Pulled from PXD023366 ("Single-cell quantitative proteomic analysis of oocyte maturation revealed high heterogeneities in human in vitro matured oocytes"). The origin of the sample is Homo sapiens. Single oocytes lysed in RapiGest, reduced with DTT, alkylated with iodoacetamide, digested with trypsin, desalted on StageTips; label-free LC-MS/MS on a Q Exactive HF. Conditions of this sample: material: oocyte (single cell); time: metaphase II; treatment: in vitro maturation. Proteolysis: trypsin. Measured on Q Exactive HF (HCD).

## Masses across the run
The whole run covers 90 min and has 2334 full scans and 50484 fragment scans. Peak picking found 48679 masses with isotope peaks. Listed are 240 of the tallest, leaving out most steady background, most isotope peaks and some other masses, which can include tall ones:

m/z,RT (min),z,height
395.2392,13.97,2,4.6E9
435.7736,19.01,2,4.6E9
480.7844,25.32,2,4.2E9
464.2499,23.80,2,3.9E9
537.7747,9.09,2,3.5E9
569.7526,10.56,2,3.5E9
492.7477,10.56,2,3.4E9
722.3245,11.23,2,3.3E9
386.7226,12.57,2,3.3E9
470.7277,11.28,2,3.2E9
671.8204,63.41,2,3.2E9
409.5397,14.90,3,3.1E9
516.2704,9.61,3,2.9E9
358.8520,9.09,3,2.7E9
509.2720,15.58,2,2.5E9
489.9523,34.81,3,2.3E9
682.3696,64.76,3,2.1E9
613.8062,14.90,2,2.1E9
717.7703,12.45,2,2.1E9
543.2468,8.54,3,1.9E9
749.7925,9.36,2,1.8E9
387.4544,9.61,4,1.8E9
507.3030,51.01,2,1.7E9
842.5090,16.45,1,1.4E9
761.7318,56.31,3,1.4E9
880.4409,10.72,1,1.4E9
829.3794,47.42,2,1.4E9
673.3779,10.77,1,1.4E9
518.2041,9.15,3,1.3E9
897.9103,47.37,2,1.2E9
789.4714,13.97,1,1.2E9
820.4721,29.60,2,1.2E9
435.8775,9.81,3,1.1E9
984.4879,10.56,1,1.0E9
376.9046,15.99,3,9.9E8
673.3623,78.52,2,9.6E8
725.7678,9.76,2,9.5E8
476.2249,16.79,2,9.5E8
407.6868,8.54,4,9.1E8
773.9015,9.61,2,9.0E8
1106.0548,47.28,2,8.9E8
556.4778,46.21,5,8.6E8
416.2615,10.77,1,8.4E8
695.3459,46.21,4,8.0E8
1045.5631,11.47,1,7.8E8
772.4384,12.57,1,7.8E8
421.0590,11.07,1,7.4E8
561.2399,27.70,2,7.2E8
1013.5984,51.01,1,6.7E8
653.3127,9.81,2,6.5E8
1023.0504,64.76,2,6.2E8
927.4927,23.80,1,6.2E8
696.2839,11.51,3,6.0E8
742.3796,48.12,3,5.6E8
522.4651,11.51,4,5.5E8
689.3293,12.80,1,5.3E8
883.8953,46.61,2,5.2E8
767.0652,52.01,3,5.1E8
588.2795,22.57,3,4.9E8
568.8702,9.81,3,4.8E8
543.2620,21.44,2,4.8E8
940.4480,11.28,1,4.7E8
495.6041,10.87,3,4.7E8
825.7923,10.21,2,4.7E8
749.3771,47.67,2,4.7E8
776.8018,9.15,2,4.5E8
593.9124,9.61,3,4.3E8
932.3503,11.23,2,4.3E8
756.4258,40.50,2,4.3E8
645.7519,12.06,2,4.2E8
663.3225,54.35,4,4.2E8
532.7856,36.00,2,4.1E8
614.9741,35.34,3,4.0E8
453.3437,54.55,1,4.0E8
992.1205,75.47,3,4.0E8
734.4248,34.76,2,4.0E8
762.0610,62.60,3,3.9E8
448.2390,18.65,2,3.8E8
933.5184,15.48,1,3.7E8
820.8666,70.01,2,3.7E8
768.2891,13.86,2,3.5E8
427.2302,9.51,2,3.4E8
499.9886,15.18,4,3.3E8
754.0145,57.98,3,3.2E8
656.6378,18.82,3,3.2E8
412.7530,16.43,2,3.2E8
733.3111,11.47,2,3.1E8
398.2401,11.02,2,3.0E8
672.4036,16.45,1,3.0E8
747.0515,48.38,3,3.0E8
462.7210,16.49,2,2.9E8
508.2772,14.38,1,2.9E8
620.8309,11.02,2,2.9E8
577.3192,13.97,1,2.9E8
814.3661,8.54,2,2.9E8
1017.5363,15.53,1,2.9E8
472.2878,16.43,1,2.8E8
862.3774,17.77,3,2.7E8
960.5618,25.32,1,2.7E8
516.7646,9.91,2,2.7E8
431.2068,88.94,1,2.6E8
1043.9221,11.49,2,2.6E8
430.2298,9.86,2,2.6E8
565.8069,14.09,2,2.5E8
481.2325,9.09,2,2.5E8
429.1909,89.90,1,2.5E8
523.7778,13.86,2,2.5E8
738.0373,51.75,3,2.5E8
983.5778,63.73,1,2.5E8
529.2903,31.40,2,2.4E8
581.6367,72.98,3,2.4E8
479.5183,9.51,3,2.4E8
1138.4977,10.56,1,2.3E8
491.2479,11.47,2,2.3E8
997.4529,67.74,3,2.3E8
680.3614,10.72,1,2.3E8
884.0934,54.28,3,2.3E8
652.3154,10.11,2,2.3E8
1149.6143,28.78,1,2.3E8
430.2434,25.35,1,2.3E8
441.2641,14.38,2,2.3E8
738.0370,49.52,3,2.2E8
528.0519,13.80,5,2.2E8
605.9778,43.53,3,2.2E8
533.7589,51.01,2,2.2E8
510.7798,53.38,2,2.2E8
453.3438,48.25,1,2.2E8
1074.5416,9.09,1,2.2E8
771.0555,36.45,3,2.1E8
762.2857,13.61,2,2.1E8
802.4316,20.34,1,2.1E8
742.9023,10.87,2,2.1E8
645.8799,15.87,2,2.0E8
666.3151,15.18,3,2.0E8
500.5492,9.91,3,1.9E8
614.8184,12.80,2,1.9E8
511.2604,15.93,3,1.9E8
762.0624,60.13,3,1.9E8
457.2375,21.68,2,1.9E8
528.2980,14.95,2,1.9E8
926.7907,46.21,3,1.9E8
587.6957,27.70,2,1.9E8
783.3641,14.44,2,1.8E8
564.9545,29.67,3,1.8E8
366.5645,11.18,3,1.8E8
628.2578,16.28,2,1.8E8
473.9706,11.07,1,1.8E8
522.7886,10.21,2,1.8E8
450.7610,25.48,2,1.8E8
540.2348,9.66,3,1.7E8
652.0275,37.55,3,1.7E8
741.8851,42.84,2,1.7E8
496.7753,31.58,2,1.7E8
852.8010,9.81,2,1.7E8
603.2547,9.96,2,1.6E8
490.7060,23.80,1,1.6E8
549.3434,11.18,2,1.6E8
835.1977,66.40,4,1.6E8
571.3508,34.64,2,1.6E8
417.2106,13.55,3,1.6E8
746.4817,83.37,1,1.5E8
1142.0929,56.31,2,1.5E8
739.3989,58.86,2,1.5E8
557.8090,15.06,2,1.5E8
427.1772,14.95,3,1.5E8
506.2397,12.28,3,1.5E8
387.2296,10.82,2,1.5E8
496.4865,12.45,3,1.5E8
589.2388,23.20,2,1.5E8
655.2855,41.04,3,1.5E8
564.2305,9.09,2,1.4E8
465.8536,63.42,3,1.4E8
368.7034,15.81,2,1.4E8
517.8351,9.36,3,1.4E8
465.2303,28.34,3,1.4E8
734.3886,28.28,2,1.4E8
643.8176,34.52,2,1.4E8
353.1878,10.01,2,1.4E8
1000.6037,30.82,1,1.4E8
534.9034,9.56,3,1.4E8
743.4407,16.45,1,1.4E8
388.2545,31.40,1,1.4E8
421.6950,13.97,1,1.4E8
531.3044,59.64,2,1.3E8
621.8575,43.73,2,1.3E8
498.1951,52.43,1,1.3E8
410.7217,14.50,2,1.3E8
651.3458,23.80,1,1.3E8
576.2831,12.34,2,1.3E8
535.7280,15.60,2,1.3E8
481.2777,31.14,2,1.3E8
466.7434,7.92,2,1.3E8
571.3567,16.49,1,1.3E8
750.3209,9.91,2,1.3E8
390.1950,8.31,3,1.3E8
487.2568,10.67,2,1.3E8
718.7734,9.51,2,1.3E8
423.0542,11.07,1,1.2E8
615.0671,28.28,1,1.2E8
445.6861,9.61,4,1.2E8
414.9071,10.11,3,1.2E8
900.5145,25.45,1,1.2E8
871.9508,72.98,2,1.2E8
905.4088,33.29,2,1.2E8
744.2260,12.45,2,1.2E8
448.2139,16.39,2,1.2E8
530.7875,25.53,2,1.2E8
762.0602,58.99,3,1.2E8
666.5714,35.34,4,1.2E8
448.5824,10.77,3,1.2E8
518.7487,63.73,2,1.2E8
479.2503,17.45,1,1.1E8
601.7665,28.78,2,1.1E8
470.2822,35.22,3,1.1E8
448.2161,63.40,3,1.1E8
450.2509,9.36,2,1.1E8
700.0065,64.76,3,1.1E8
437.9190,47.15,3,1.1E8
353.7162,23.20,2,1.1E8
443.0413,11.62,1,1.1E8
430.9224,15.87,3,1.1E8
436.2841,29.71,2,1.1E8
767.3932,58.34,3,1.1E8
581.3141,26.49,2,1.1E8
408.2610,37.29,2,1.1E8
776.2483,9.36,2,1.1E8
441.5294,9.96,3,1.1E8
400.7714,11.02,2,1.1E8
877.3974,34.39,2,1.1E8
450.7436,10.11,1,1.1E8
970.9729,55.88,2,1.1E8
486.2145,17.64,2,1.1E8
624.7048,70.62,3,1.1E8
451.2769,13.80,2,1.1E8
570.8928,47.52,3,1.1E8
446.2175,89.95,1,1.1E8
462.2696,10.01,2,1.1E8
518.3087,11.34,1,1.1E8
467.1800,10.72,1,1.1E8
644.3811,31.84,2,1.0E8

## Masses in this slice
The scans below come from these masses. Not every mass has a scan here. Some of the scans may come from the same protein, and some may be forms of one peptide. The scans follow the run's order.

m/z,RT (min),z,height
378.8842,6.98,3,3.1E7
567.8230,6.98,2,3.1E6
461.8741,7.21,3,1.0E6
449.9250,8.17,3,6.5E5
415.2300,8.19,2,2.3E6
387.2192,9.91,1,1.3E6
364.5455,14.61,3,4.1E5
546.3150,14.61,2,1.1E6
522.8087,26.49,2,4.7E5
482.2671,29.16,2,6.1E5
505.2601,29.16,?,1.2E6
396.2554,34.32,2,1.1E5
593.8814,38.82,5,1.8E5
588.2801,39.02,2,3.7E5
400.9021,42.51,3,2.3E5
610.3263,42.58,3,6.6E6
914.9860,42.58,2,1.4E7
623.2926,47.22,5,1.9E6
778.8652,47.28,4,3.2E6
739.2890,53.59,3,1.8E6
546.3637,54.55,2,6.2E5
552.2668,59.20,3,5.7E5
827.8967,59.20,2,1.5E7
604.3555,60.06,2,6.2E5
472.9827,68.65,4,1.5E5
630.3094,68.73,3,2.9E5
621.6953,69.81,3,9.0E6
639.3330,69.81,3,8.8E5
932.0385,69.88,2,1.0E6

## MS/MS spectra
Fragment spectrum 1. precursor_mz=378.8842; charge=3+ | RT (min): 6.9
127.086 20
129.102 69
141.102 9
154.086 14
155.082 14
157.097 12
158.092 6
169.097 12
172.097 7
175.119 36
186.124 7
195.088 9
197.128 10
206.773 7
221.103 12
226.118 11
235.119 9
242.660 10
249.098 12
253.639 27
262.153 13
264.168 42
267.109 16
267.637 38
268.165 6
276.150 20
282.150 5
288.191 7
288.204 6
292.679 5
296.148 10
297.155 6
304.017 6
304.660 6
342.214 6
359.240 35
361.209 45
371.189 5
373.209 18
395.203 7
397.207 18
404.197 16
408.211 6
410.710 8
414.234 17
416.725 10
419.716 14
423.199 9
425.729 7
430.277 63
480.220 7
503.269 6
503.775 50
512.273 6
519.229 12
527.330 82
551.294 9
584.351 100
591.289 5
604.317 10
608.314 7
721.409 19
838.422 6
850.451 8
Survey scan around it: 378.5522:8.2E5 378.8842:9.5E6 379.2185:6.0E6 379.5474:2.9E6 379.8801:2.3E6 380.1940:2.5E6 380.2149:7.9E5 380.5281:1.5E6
Top candidate: KGVEHGPAAIR
Match probability: 0.99
Ion assignments:
| m/z | ion |
|---|---|
| 584.351 | y6 |
| 527.330 | y5 |
| 129.102 | internal-GV-CO |
| 430.277 | y4 |
| 503.775 | y10(2+) |
| 361.209 | y7(2+) |
| 264.168 | y5(2+) |
| 267.637 | b5-NH3(2+) |
| 175.119 | y1 |
| 359.240 | y3 |
| 276.150 | b5(2+) |
| 127.086 | internal-GP-CO |
| 721.409 | y7 |
| 373.209 | prec-NH3(3+) |
| 397.207 | b4-NH3 |
| 414.234 | b4 |
| 267.109 | internal-EH |
| 155.082 | internal-GP |
| 169.097 | b2-NH3 |
| 249.098 | internal-EH-H2O |
| 157.097 | internal-GV |
| 226.118 | internal-GPA |
| 416.725 | y8-H2O(2+) |
| 296.148 | b6-NH3(2+) |
| 423.199 | internal-GVEH |
| 551.294 | b5 |
| 195.088 | internal-HG |
| 850.451 | y8 |
| 186.124 | b2 |
| 608.314 | b6 |
| 425.729 | y8(2+) |
| 268.165 | b3-NH3 |
| 304.660 | b6(2+) |
| 297.155 | internal-GPAA |
| 158.092 | y1-NH3 |
| 288.204 | y2 |
| 342.214 | y3-NH3 |
| 591.289 | b6-NH3 |
| 292.679 | y6(2+) |

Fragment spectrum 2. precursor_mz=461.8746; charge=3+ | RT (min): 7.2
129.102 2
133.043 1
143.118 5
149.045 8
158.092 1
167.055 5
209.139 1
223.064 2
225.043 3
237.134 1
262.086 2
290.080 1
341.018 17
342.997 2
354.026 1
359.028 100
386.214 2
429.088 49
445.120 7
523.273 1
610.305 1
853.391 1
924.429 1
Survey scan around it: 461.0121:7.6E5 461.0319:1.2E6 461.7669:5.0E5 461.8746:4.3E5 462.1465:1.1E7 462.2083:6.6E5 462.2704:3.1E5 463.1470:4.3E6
Top candidate: AVC[Carbamidomethyl]EADQSHGGPR
Match probability: 0.90
Ion assignments:
| m/z | ion |
|---|---|
| 143.118 | a2 |
| 386.214 | y4 |
| 924.429 | y9 |
| 133.043 | imm C(cam) |
| 158.092 | y1-NH3 |
| 523.273 | y5 |
| 853.391 | y8 |
| 610.305 | y6 |

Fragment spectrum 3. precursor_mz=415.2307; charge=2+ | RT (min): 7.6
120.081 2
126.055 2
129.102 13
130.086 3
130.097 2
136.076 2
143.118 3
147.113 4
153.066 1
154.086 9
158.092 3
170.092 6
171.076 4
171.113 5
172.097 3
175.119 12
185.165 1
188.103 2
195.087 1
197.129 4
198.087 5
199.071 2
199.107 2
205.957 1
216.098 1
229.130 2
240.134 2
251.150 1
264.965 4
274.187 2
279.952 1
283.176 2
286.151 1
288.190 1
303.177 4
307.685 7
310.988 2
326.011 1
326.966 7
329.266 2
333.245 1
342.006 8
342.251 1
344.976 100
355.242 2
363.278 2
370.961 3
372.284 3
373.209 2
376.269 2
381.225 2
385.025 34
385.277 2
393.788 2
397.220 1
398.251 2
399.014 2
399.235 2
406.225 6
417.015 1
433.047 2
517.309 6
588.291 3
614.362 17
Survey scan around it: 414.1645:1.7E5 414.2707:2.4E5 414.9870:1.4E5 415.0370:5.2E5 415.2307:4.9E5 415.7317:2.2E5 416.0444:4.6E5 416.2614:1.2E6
Top candidate: QSPTLQR
Match probability: 0.95
Ion assignments:
| m/z | ion |
|---|---|
| 614.362 | y5 |
| 175.119 | y1 |
| 307.685 | y5(2+) |
| 517.309 | y4 |
| 406.225 | prec-H2O(2+) |
| 198.087 | b2-H2O |
| 303.177 | y2 |
| 158.092 | y1-NH3 |
| 398.251 | y3-H2O |
| 399.235 | y3-NH3 |
| 188.103 | a2 |
| 199.071 | b2-NH3 |
| 286.151 | y2-NH3 |
| 216.098 | b2 |

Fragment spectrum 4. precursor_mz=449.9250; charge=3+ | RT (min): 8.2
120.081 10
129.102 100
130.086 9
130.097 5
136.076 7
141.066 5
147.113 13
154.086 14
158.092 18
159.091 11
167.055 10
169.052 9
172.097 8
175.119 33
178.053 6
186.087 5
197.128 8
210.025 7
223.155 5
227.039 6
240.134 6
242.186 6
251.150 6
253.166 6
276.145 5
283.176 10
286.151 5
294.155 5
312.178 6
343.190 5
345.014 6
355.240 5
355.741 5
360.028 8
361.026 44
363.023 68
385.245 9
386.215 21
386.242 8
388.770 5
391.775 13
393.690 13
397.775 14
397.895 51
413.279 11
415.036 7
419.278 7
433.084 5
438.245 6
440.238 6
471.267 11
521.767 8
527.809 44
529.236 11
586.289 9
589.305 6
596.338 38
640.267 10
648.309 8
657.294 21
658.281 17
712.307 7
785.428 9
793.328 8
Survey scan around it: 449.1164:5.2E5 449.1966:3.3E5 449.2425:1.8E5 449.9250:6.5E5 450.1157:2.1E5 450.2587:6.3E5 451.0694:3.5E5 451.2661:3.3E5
Top candidate: GVHLRPVNQTAR
Match probability: 0.99
Ion assignments:
| m/z | ion |
|---|---|
| 129.102 | a2 |
| 397.895 | y10(3+) |
| 527.809 | y9(2+) |
| 596.338 | y10(2+) |
| 175.119 | y1 |
| 158.092 | y1-NH3 |
| 471.267 | y8(2+) |
| 785.428 | y7 |
| 589.305 | y5 |
| 286.151 | y5-H2O(2+) |
| 294.155 | b3 |
| 276.145 | b3-H2O |

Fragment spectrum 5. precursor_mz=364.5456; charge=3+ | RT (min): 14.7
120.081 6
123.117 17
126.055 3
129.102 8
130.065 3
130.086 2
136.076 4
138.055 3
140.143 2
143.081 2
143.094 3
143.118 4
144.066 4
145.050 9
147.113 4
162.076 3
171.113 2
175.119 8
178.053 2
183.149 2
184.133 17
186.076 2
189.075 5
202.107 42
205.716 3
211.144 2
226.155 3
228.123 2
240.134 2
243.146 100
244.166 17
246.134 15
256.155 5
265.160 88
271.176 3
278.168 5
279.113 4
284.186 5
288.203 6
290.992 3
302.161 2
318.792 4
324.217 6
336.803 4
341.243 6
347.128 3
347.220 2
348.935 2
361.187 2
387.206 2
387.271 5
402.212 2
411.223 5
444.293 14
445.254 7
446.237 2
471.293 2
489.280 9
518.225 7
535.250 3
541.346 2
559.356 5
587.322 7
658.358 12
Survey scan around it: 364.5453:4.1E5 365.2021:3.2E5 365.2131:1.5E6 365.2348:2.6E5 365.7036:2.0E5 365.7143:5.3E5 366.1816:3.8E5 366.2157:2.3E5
Top candidate: KEYNIGVLR
Match probability: 0.90
Ion assignments:
| m/z | ion |
|---|---|
| 444.293 | y4 |
| 175.119 | y1 |
| 518.225 | b4-NH3 |
| 288.203 | y2 |
| 387.271 | y3 |
| 136.076 | imm Y |
| 271.176 | y2-NH3 |
| 535.250 | b4 |
| 240.134 | b2-H2O |

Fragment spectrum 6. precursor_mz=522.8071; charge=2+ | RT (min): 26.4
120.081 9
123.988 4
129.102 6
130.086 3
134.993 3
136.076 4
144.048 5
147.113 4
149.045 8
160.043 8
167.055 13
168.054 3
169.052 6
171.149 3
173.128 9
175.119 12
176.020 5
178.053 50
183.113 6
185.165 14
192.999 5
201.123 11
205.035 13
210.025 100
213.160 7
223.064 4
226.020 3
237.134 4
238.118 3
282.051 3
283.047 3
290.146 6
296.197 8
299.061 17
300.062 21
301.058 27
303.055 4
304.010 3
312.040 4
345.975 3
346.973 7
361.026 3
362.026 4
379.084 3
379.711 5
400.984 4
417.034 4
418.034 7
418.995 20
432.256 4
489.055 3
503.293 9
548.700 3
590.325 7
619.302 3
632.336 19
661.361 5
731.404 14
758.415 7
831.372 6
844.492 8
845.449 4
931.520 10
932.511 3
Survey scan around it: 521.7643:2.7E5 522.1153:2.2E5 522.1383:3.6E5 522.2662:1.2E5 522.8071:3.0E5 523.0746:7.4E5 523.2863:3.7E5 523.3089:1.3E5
Top candidate: ISLVEAGVTR
Match probability: 0.99
Ion assignments:
| m/z | ion |
|---|---|
| 632.336 | y6 |
| 731.404 | y7 |
| 175.119 | y1 |
| 201.123 | b2 |
| 931.520 | y9 |
| 173.128 | a2 |
| 503.293 | y5 |
| 296.197 | b3-H2O |
| 844.492 | y8 |
| 183.113 | b2-H2O |
| 432.256 | y4 |
Another precursor seems to contribute: LSSPATLNSR/2 at m/z 523.29, with y5 590.325, y6 661.361, y7 758.415, y8 845.449

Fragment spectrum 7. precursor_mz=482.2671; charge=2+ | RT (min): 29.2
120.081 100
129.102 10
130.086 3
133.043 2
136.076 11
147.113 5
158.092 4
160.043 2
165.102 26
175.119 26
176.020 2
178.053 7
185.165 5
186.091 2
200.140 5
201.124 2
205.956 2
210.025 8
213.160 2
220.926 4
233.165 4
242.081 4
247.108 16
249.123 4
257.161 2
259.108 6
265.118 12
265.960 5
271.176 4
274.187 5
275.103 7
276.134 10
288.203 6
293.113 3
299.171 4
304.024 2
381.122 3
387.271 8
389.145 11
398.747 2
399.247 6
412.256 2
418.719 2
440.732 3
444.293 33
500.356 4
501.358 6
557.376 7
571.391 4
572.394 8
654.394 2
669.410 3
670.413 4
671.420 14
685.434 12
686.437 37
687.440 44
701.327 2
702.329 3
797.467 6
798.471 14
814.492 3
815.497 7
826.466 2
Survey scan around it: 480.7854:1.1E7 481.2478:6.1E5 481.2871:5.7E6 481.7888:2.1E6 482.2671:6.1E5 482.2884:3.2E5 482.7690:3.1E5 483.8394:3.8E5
Against scan 5, the neutral mass is about 128.10 Da lighter. The peaks in common include that scan's y1, y2, y3 and y4.
Top candidate: EYNIGVLR
Match probability: 0.99
Ion assignments:
| m/z | ion |
|---|---|
| 444.293 | y4 |
| 175.119 | y1 |
| 671.420 | y6 |
| 265.118 | a2 |
| 389.145 | b3-H2O |
| 136.076 | imm Y |
| 387.271 | y3 |
| 557.376 | y5 |
| 275.103 | b2-H2O |
| 288.203 | y2 |
| 158.092 | y1-NH3 |
| 271.176 | y2-NH3 |
| 293.113 | b2 |
| 654.394 | y6-NH3 |

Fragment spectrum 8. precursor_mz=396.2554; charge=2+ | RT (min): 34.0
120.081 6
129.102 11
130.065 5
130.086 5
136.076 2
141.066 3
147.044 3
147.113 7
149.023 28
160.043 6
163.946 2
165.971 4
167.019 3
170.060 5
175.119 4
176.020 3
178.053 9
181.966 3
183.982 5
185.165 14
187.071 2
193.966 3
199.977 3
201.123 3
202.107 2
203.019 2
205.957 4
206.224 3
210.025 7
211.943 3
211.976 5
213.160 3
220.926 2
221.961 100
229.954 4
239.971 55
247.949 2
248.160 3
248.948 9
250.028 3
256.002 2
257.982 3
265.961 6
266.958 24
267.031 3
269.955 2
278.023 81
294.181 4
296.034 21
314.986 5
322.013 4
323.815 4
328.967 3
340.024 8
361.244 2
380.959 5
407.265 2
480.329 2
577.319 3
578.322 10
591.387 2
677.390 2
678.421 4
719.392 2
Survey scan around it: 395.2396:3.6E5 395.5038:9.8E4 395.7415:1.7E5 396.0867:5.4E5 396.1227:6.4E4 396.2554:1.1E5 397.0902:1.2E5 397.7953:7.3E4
Top candidate: LSALLFK
Match probability: 0.45
Runners-up: LSAILFK - 0.45
Leucine and isoleucine cannot be told apart here.
Ion assignments, taking the likeliest candidate:
| m/z | ion |
|---|---|
| 129.102 | y1-H2O |
| 147.113 | y1 |
| 120.081 | imm F |
| 130.086 | y1-NH3 |
| 294.181 | y2 |
| 678.421 | y6 |
| 201.123 | b2 |
| 407.265 | y3 |
| 591.387 | y5 |

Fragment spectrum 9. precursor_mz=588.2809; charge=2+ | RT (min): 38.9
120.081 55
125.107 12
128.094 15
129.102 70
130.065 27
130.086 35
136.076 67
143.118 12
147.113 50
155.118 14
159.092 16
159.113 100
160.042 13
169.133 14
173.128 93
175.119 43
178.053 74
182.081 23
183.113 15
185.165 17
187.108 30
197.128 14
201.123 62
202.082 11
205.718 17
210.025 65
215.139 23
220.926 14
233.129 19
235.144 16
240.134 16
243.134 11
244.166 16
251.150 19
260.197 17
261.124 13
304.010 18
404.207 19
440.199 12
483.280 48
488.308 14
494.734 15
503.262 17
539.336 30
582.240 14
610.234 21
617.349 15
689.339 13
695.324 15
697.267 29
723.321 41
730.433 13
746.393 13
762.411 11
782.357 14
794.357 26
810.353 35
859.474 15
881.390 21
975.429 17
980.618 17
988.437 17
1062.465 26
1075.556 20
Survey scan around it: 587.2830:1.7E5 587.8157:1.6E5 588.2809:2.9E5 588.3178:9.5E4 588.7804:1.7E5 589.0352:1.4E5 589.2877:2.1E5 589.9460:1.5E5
Top candidate: LSGGGDWHIAY
Match probability: 0.99
Ion assignments:
| m/z | ion |
|---|---|
| 173.128 | a2 |
| 136.076 | imm Y |
| 201.123 | b2 |
| 810.353 | b8 |
| 1062.465 | y10 |
| 182.081 | y1 |
| 975.429 | y9 |
| 503.262 | y4 |
| 159.092 | imm W |
| 240.134 | b3-H2O |
| 183.113 | b2-H2O |
| 782.357 | a8 |
| 689.339 | y5 |
| 202.082 | internal-SGG |

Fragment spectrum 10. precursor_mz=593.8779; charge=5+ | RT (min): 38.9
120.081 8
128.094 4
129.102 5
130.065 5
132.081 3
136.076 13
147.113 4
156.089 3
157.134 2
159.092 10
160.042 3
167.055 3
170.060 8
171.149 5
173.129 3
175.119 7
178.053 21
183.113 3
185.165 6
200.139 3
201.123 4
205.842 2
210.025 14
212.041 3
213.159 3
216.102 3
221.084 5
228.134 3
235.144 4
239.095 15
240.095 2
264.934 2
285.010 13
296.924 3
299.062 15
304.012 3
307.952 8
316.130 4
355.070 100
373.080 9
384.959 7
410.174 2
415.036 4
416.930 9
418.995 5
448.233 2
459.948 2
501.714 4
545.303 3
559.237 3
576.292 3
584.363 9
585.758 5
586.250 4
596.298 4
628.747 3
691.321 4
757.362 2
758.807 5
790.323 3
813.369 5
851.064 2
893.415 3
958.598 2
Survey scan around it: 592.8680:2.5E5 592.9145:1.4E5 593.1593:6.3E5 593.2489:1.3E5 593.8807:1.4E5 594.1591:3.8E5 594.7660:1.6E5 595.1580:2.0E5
Top candidate: WEVISDEHAIDSAGTYHGDSHLQLER
Match probability: 0.75
Ion assignments:
| m/z | ion |
|---|---|
| 136.076 | imm Y |
| 159.092 | imm W |
| 175.119 | y1 |
| 813.369 | y22(3+) |
| 596.298 | y10(2+) |
| 316.130 | b2 |
| 545.303 | y4 |
| 893.415 | y16(2+) |
| 851.064 | y23(3+) |

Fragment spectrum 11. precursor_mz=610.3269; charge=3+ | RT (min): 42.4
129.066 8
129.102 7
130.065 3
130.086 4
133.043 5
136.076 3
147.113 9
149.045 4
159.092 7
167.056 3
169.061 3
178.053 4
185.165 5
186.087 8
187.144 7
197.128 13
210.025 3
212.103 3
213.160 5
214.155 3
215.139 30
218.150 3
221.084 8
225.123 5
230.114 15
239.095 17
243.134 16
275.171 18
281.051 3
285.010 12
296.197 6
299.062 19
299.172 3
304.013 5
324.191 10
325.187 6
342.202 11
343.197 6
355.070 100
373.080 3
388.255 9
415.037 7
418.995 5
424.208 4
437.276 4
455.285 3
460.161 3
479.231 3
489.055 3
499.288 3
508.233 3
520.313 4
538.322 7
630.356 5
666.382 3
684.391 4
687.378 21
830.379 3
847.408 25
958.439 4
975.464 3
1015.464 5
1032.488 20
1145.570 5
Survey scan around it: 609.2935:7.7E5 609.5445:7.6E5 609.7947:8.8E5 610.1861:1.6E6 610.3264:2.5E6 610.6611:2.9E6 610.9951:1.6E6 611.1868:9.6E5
Top candidate: EIVLTQIGQC[Carbamidomethyl]GNQIGAK
Match probability: 0.99
Ion assignments:
| m/z | ion |
|---|---|
| 215.139 | a2 |
| 847.408 | y8 |
| 687.378 | y7 |
| 1032.488 | y10 |
| 275.171 | y3 |
| 243.134 | b2 |
| 230.114 | internal-TQ |
| 342.202 | b3 |
| 324.191 | b3-H2O |
| 147.113 | y1 |
| 388.255 | y4 |
| 129.066 | internal-GA |
| 186.087 | internal-GQ |
| 129.102 | y1-H2O |
| 538.322 | b5-H2O |
| 325.187 | internal-LTQ-H2O |
| 343.197 | internal-LTQ |
| 133.043 | imm C(cam) |
| 1015.464 | y10-NH3 |
| 1145.570 | y11 |
| 213.160 | internal-IV |
| 630.356 | y6 |
| 225.123 | b2-H2O |
| 185.165 | internal-IV-CO |
| 684.391 | b6 |
| 437.276 | b4-H2O |
| 424.208 | y8(2+) |
| 130.086 | y1-NH3 |
| 958.439 | y9-NH3 |
| 218.150 | y2 |
| 508.233 | y10-NH3(2+) |
| 455.285 | b4 |
| 460.161 | internal-QC[Carbamidomethyl]GN |
| 975.464 | y9 |
| 830.379 | y8-NH3 |
| 212.103 | internal-TQ-H2O |
| 499.288 | y5-NH3 |
| 666.382 | b6-H2O |
| 299.172 | internal-QIG |

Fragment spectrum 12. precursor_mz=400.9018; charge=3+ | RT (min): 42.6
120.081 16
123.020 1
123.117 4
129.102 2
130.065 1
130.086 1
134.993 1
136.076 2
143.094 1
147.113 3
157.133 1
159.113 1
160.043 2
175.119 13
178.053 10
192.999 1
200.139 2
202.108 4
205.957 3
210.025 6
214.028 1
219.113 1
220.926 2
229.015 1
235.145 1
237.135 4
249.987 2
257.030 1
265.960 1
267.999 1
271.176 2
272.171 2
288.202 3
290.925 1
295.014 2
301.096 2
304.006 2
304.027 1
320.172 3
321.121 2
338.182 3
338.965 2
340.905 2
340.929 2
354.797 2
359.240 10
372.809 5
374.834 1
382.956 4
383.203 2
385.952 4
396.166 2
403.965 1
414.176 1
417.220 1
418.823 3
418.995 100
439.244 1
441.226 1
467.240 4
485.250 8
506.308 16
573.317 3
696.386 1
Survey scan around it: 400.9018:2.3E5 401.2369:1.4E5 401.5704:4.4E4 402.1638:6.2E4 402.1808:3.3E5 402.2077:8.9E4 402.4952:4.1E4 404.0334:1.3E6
Top candidate: VHTFPLFAIR
Match probability: 0.99
Ion assignments:
| m/z | ion |
|---|---|
| 120.081 | imm F |
| 506.308 | y4 |
| 175.119 | y1 |
| 359.240 | y3 |
| 485.250 | b4 |
| 467.240 | b4-H2O |
| 237.135 | b2 |
| 320.172 | b3-H2O |
| 338.182 | b3 |
| 288.202 | y2 |
| 271.176 | y2-NH3 |

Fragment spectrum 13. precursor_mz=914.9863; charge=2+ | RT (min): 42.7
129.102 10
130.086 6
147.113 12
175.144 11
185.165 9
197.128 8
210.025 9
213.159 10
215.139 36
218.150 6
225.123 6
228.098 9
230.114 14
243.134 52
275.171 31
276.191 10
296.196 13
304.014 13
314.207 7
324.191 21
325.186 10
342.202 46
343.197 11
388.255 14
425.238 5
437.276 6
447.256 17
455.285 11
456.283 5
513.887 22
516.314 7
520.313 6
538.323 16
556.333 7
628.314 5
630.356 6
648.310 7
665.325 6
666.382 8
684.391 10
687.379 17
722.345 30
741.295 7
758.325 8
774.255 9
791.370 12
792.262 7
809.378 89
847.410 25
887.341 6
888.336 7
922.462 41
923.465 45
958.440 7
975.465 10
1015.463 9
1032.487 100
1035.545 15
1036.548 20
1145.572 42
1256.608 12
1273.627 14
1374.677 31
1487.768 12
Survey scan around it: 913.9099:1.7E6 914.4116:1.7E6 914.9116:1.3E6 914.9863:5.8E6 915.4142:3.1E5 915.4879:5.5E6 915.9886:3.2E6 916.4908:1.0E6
The same neutral mass as scan 11, in a different charge state and at about the same time. Recurring here: scan 11's y3, y4, y6, y7, y8, y9, y10 and y11.
Top candidate: EIVLTQIGQC[Carbamidomethyl]GNQIGAK
Match probability: 0.99
Ion assignments:
| m/z | ion |
|---|---|
| 1032.487 | y10 |
| 243.134 | b2 |
| 342.202 | b3 |
| 1145.572 | y11 |
| 215.139 | a2 |
| 275.171 | y3 |
| 1374.677 | y13 |
| 847.410 | y8 |
| 324.191 | b3-H2O |
| 687.379 | y7 |
| 538.323 | b5-H2O |
| 1273.627 | y12 |
| 230.114 | internal-TQ |
| 388.255 | y4 |
| 1256.608 | y12-NH3 |
| 147.113 | y1 |
| 1487.768 | y14 |
| 455.285 | b4 |
| 343.197 | internal-LTQ |
| 129.102 | y1-H2O |
| 213.159 | internal-IV |
| 684.391 | b6 |
| 325.186 | internal-LTQ-H2O |
| 975.465 | y9 |
| 1015.463 | y10-NH3 |
| 185.165 | internal-IV-CO |
| 666.382 | b6-H2O |
| 958.440 | y9-NH3 |
| 314.207 | a3 |
| 556.333 | b5 |
| 516.314 | y5 |
| 130.086 | y1-NH3 |
| 437.276 | b4-H2O |
| 630.356 | y6 |
| 225.123 | b2-H2O |
| 218.150 | y2 |
| 456.283 | internal-LTQI |

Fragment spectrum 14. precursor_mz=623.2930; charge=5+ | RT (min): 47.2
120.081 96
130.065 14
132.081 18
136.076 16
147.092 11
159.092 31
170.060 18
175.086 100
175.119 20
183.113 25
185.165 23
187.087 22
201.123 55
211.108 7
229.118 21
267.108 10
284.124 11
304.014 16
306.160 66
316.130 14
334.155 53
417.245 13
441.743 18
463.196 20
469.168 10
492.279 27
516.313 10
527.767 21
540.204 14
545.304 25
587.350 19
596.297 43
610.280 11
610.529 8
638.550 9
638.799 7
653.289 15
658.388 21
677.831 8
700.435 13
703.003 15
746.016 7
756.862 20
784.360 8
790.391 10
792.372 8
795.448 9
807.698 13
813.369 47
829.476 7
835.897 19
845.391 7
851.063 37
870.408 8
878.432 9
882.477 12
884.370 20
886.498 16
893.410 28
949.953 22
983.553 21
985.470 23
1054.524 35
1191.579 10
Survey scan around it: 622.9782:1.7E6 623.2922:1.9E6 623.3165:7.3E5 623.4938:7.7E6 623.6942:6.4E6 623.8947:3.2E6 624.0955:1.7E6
Top candidate: FWEVISDEHAIDSAGTYHGDSHLQLER
Match probability: 0.99
Ion assignments:
| m/z | ion |
|---|---|
| 120.081 | imm F |
| 306.160 | a2 |
| 201.123 | internal-IS |
| 334.155 | b2 |
| 813.369 | y22(3+) |
| 596.297 | y10(2+) |
| 851.063 | y23(3+) |
| 1054.524 | y9 |
| 159.092 | imm W |
| 893.410 | y16(2+) |
| 183.113 | internal-IS-H2O |
| 545.304 | y4 |
| 985.470 | y18(2+) |
| 949.953 | y17(2+) |
| 658.388 | y5 |
| 527.767 | y9(2+) |
| 229.118 | internal-EV |
| 175.119 | y1 |
| 463.196 | b3 |
| 756.862 | y13(2+) |
| 835.897 | y15(2+) |
| 441.743 | y7(2+) |
| 136.076 | imm Y |
| 703.003 | y19(3+) |
| 316.130 | internal-WE |
| 417.245 | y3 |
| 882.477 | y7 |
| 469.168 | internal-SDEH |
| 267.108 | internal-EH |
| 1191.579 | y10 |
| 795.448 | y6 |
| 784.360 | y21(3+) |
| 677.831 | y11(2+) |
| 746.016 | y20(3+) |
| 211.108 | internal-EV-H2O |
Another precursor seems to contribute: GSDHSASLEPGELAELVR/3 at m/z 622.98, with y4 516.313, y5 587.350, y6 700.435, y7 829.476, b9 884.370, y8 886.498, y9 983.553

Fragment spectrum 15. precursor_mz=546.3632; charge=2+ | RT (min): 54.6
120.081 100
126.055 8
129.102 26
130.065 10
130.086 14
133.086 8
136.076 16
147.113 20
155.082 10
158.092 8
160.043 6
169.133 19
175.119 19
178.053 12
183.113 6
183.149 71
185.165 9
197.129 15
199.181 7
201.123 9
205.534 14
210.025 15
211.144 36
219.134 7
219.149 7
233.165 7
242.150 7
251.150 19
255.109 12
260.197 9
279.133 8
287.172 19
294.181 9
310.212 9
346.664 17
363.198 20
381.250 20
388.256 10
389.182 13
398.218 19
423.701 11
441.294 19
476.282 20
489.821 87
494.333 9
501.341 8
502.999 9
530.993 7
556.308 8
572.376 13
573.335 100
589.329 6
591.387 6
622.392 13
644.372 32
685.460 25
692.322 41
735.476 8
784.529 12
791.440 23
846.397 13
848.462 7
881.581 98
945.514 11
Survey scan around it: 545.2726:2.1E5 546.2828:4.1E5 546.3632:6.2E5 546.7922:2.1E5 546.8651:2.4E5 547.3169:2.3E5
Top candidate: LPPVLAIQLK
Match probability: 0.99
Ion assignments:
| m/z | ion |
|---|---|
| 881.581 | y8 |
| 489.821 | y9(2+) |
| 183.149 | a2 |
| 211.144 | b2 |
| 129.102 | y1-H2O |
| 685.460 | y6 |
| 381.250 | internal-PVLA |
| 147.113 | y1 |
| 441.294 | y8(2+) |
| 130.086 | y1-NH3 |
| 572.376 | y5 |
| 622.392 | internal-PVLAIQ |
| 784.529 | y7 |
| 388.256 | y3 |
| 310.212 | internal-PVL |
| 260.197 | y2 |
| 494.333 | internal-PVLAI |
| 294.181 | internal-PPV |
| 501.341 | y4 |
| 591.387 | b6 |

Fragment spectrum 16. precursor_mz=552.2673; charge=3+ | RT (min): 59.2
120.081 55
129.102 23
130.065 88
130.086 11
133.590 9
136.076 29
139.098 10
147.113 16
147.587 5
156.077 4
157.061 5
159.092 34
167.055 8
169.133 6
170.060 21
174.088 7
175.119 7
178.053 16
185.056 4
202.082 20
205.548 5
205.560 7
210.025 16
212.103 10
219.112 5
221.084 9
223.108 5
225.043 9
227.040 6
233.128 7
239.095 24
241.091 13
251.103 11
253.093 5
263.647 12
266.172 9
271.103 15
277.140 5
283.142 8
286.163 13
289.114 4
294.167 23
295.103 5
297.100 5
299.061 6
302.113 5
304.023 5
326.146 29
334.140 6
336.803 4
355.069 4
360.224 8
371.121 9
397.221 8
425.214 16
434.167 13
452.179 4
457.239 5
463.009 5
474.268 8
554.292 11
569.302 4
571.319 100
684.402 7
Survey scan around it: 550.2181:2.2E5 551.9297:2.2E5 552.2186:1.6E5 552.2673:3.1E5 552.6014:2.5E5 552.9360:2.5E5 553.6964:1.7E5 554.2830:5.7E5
Top candidate: NSSYFADWLPNNVK
Match probability: 0.99
Ion assignments:
| m/z | ion |
|---|---|
| 571.319 | y5 |
| 120.081 | imm F |
| 159.092 | imm W |
| 136.076 | imm Y |
| 326.146 | internal-PNN |
| 129.102 | y1-H2O |
| 202.082 | b2 |
| 147.113 | y1 |
| 425.214 | internal-PNNV |
| 271.103 | b3-H2O |
| 434.167 | b4-H2O |
| 286.163 | y5(2+) |
| 554.292 | y5-NH3 |
| 251.103 | internal-SY |
| 130.086 | y1-NH3 |
| 212.103 | internal-PN |
| 474.268 | y4 |
| 360.224 | y3 |
| 397.221 | internal-WLP |
| 174.088 | a2 |
| 684.402 | y6 |
| 334.140 | internal-FAD |
| 457.239 | y4-NH3 |
| 219.112 | internal-FA |
| 302.113 | internal-DW |
| 223.108 | internal-SY-CO |
| 185.056 | b2-NH3 |
| 452.179 | b4 |
| 289.114 | b3 |

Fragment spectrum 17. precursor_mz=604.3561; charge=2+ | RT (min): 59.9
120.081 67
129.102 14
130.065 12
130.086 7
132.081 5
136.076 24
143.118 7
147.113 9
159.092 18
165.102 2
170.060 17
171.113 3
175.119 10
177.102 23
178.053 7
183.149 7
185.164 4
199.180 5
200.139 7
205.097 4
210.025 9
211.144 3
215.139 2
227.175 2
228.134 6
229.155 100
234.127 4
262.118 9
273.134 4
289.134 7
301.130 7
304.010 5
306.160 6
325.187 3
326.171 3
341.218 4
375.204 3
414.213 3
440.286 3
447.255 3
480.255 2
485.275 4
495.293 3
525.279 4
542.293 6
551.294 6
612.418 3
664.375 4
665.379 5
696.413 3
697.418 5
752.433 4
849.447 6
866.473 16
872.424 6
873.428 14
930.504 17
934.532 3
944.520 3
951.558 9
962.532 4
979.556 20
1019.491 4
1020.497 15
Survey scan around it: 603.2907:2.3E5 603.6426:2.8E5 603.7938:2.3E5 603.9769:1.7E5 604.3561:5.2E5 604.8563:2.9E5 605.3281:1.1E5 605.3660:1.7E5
Top candidate: KEGGLGPLNIPL
Match probability: 0.90
Ion assignments:
| m/z | ion |
|---|---|
| 229.155 | y2 |
| 979.556 | b10 |
| 866.473 | b9 |
| 951.558 | a10 |
| 228.134 | internal-GGL |
| 542.293 | b6 |
| 849.447 | b9-NH3 |
| 752.433 | b8 |
| 962.532 | b10-NH3 |
| 485.275 | b5 |
| 341.218 | internal-LNI |
| 211.144 | y2-H2O |
| 325.187 | internal-PLN |

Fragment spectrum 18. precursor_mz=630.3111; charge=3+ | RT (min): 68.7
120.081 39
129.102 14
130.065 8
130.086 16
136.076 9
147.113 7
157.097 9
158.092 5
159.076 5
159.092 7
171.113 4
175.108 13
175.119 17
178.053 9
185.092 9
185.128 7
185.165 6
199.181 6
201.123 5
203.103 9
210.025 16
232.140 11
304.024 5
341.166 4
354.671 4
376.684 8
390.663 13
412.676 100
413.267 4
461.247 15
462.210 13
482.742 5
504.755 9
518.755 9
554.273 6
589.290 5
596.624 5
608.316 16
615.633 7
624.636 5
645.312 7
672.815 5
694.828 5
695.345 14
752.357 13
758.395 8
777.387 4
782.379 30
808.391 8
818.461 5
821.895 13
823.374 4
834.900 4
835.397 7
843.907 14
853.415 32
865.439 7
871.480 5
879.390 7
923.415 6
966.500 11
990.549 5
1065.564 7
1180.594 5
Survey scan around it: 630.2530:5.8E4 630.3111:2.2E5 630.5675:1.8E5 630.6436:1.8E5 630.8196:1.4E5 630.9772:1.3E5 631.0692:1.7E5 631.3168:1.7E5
Top candidate: TTANLAVDVIASSFGQTR + a potassium ion in place of a proton (+37.956 Da) (site open)
Match probability: 0.90
Ion assignments:
| m/z | ion |
|---|---|
| 120.081 | imm F |
| 853.415 | y8 |
| 782.379 | y7 |
| 175.119 | y1 |
| 608.316 | y5 |
| 461.247 | y4 |
| 843.907 | y16(2+) |
| 695.345 | y6 |
| 175.108 | a2 |
| 966.500 | y9 |
| 185.092 | b2-H2O |
| 203.103 | b2 |
| 808.391 | y15(2+) |
| 1065.564 | y10 |
| 835.397 | y8-H2O |
| 923.415 | b9 |
| 596.624 | y17(3+) |
| 158.092 | y1-NH3 |
| 694.828 | y13(2+) |
| 624.636 | prec-NH3(3+) |
| 834.900 | y16-H2O(2+) |

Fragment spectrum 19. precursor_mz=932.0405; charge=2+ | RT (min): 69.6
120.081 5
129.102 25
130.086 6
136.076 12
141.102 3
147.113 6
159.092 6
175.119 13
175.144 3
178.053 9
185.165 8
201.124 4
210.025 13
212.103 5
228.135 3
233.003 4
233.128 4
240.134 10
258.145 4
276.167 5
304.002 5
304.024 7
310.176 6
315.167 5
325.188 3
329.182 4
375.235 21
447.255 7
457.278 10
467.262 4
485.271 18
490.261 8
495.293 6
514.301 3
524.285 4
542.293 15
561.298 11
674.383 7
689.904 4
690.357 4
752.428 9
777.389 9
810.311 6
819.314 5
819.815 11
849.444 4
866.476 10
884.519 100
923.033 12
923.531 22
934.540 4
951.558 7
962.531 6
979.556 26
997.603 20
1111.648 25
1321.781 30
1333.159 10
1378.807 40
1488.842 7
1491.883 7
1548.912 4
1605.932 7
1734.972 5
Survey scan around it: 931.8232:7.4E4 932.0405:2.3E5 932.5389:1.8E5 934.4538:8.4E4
Against scan 17, this peptide measures about 655.37 Da heavier. The peaks in common include that scan's b5, b6, b8, b9 and b10. Shifted by that mass: that scan's y2 to 884.519 (y8 here).
Top candidate: KEGGLGPLNIPLLADVTR
Match probability: 0.99
Ion assignments:
| m/z | ion |
|---|---|
| 884.519 | y8 |
| 1378.807 | y13 |
| 1321.781 | y12 |
| 979.556 | b10 |
| 1111.648 | y10 |
| 923.531 | prec-NH3(2+) |
| 375.235 | y3 |
| 997.603 | y9 |
| 485.271 | b5 |
| 542.293 | b6 |
| 175.119 | y1 |
| 923.033 | prec-H2O(2+) |
| 561.298 | y5 |
| 240.134 | b2-H2O |
| 457.278 | a5 |
| 866.476 | b9 |
| 752.428 | b8 |
| 490.261 | y4 |
| 1488.842 | b15 |
| 1491.883 | y14 |
| 951.558 | a10 |
| 1605.932 | y16 |
| 674.383 | y6 |
| 962.531 | b10-NH3 |
| 315.167 | b3 |
| 1734.972 | y17 |
| 276.167 | y2 |
| 258.145 | b2 |
| 524.285 | b6-H2O |
| 849.444 | b9-NH3 |
| 1548.912 | y15 |
| 689.904 | y13(2+) |
| 201.124 | internal-VT |
| 467.262 | b5-H2O |
| 325.188 | internal-PLN |
| 514.301 | a6 |
| 228.135 | internal-LN |

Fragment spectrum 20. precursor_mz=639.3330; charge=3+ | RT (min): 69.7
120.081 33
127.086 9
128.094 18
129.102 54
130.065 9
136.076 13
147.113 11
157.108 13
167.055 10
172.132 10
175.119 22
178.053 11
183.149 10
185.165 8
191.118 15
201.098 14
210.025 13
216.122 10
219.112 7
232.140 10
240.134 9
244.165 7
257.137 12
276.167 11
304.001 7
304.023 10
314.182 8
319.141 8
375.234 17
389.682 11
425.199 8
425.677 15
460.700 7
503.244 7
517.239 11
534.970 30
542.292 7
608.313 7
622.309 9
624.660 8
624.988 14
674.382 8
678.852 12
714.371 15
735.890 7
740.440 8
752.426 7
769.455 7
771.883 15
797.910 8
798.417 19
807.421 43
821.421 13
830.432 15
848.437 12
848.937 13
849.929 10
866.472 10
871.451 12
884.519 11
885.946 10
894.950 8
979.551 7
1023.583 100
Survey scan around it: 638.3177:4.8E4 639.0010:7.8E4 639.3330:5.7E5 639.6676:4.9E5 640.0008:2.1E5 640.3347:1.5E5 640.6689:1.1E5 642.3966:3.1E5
Top candidate: KEGGLGPLNIPLLADVTR with an iron(III) ion in place of three protons (+52.911 Da); the site is not settled
Match probability: 0.40
Ion assignments:
| m/z | ion |
|---|---|
| 175.119 | y1 |
| 375.234 | y3 |
| 821.421 | y16-NH3(2+) |
| 157.108 | y1-H2O |
| 678.852 | y12-H2O(2+) |
| 276.167 | y2 |
| 866.472 | b9 |
| 240.134 | b2-H2O |
| 542.292 | b6 |
| 979.551 | b10 |
| 460.700 | y8-NH3(2+) |
| 752.426 | b8 |

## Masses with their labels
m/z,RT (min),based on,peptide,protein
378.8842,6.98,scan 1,KGVEHGPAAIR,ARG2
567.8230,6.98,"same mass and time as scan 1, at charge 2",KGVEHGPAAIR,ARG2
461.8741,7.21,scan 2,AVC[Carbamidomethyl]EADQSHGGPR,TRAFD1
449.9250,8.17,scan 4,GVHLRPVNQTAR,SHTN1
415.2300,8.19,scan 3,QSPTLQR,USP14
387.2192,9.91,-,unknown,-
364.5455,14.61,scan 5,KEYNIGVLR,USP9X (or a close relative)
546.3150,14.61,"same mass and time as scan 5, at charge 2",KEYNIGVLR,USP9X (or a close relative)
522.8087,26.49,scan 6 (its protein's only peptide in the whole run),ISLVEAGVTR,CRPPA (rests on one peptide)
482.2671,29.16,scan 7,EYNIGVLR,USP9X (or a close relative)
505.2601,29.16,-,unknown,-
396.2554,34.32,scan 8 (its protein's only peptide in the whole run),LSALLFK (I or L uncertain),BPTF (or a close relative) (rests on one peptide)
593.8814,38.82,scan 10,WEVISDEHAIDSAGTYHGDSHLQLER (uncertain),"TUBB8 (or a close relative), if the peptide is right"
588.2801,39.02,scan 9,LSGGGDWHIAY,USP14
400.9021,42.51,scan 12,VHTFPLFAIR,SYVN1
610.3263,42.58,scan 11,EIVLTQIGQC[Carbamidomethyl]GNQIGAK,TUBB8
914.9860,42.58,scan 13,EIVLTQIGQC[Carbamidomethyl]GNQIGAK,TUBB8
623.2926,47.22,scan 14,FWEVISDEHAIDSAGTYHGDSHLQLER,TUBB8 (or a close relative)
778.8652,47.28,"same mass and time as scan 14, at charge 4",FWEVISDEHAIDSAGTYHGDSHLQLER,TUBB8 (or a close relative)
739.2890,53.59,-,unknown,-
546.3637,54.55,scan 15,LPPVLAIQLK,USP9X
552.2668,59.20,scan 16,NSSYFADWLPNNVK,TUBB8
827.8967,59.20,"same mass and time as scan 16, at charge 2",NSSYFADWLPNNVK,TUBB8
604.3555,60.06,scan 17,KEGGLGPLNIPL,PRDX2
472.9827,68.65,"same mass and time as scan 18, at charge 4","TTANLAVDVIASSFGQTR, carrying a potassium ion in place of a proton (+37.956 Da) at an undetermined site",ARG2
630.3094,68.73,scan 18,"TTANLAVDVIASSFGQTR and a potassium ion in place of a proton (+37.956 Da), position not fixed by the fragments",ARG2
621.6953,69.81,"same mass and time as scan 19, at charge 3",KEGGLGPLNIPLLADVTR,PRDX2
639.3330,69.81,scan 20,KEGGLGPLNIPLLADVTR with an iron(III) ion in place of three protons (+52.911 Da) (unlocalised) (only a guess),"PRDX2, if the peptide is right"
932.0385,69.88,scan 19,KEGGLGPLNIPLLADVTR,PRDX2

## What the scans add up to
- Scans 1 and 18: 2 peptides of Arginase-2, mitochondrial (ARG2, P78540). These scans cover residues 40-50 and 310-327 of its 354 residues.
- Scans 3 and 9: 2 peptides of Ubiquitin carboxyl-terminal hydrolase 14 (USP14, P54578). These scans cover residues 301-307 and 466-476 of its 494 residues.
- Scans 5, 7 and 15: 3 peptides of Ubiquitin carboxyl-terminal hydrolase 9X (USP9X, Q93008). These scans cover residues 1637-1645 and 1789-1798 of its 2554 residues. 2 of the peptides could also come from a close relative.
- Scans 11, 13, 14 and 16: 3 peptides of Tubulin beta-8 chain (TUBB8, Q3ZCM7). These scans cover residues 3-46 and 337-350 of its 444 residues. 1 of the peptides could also come from a close relative. Scan 10 may belong here too.
- Scans 17 and 19: 2 peptides of Peroxiredoxin-2 (PRDX2, P32119). These scans cover residues 92-109 of its 198 residues. Scan 20 may belong here too.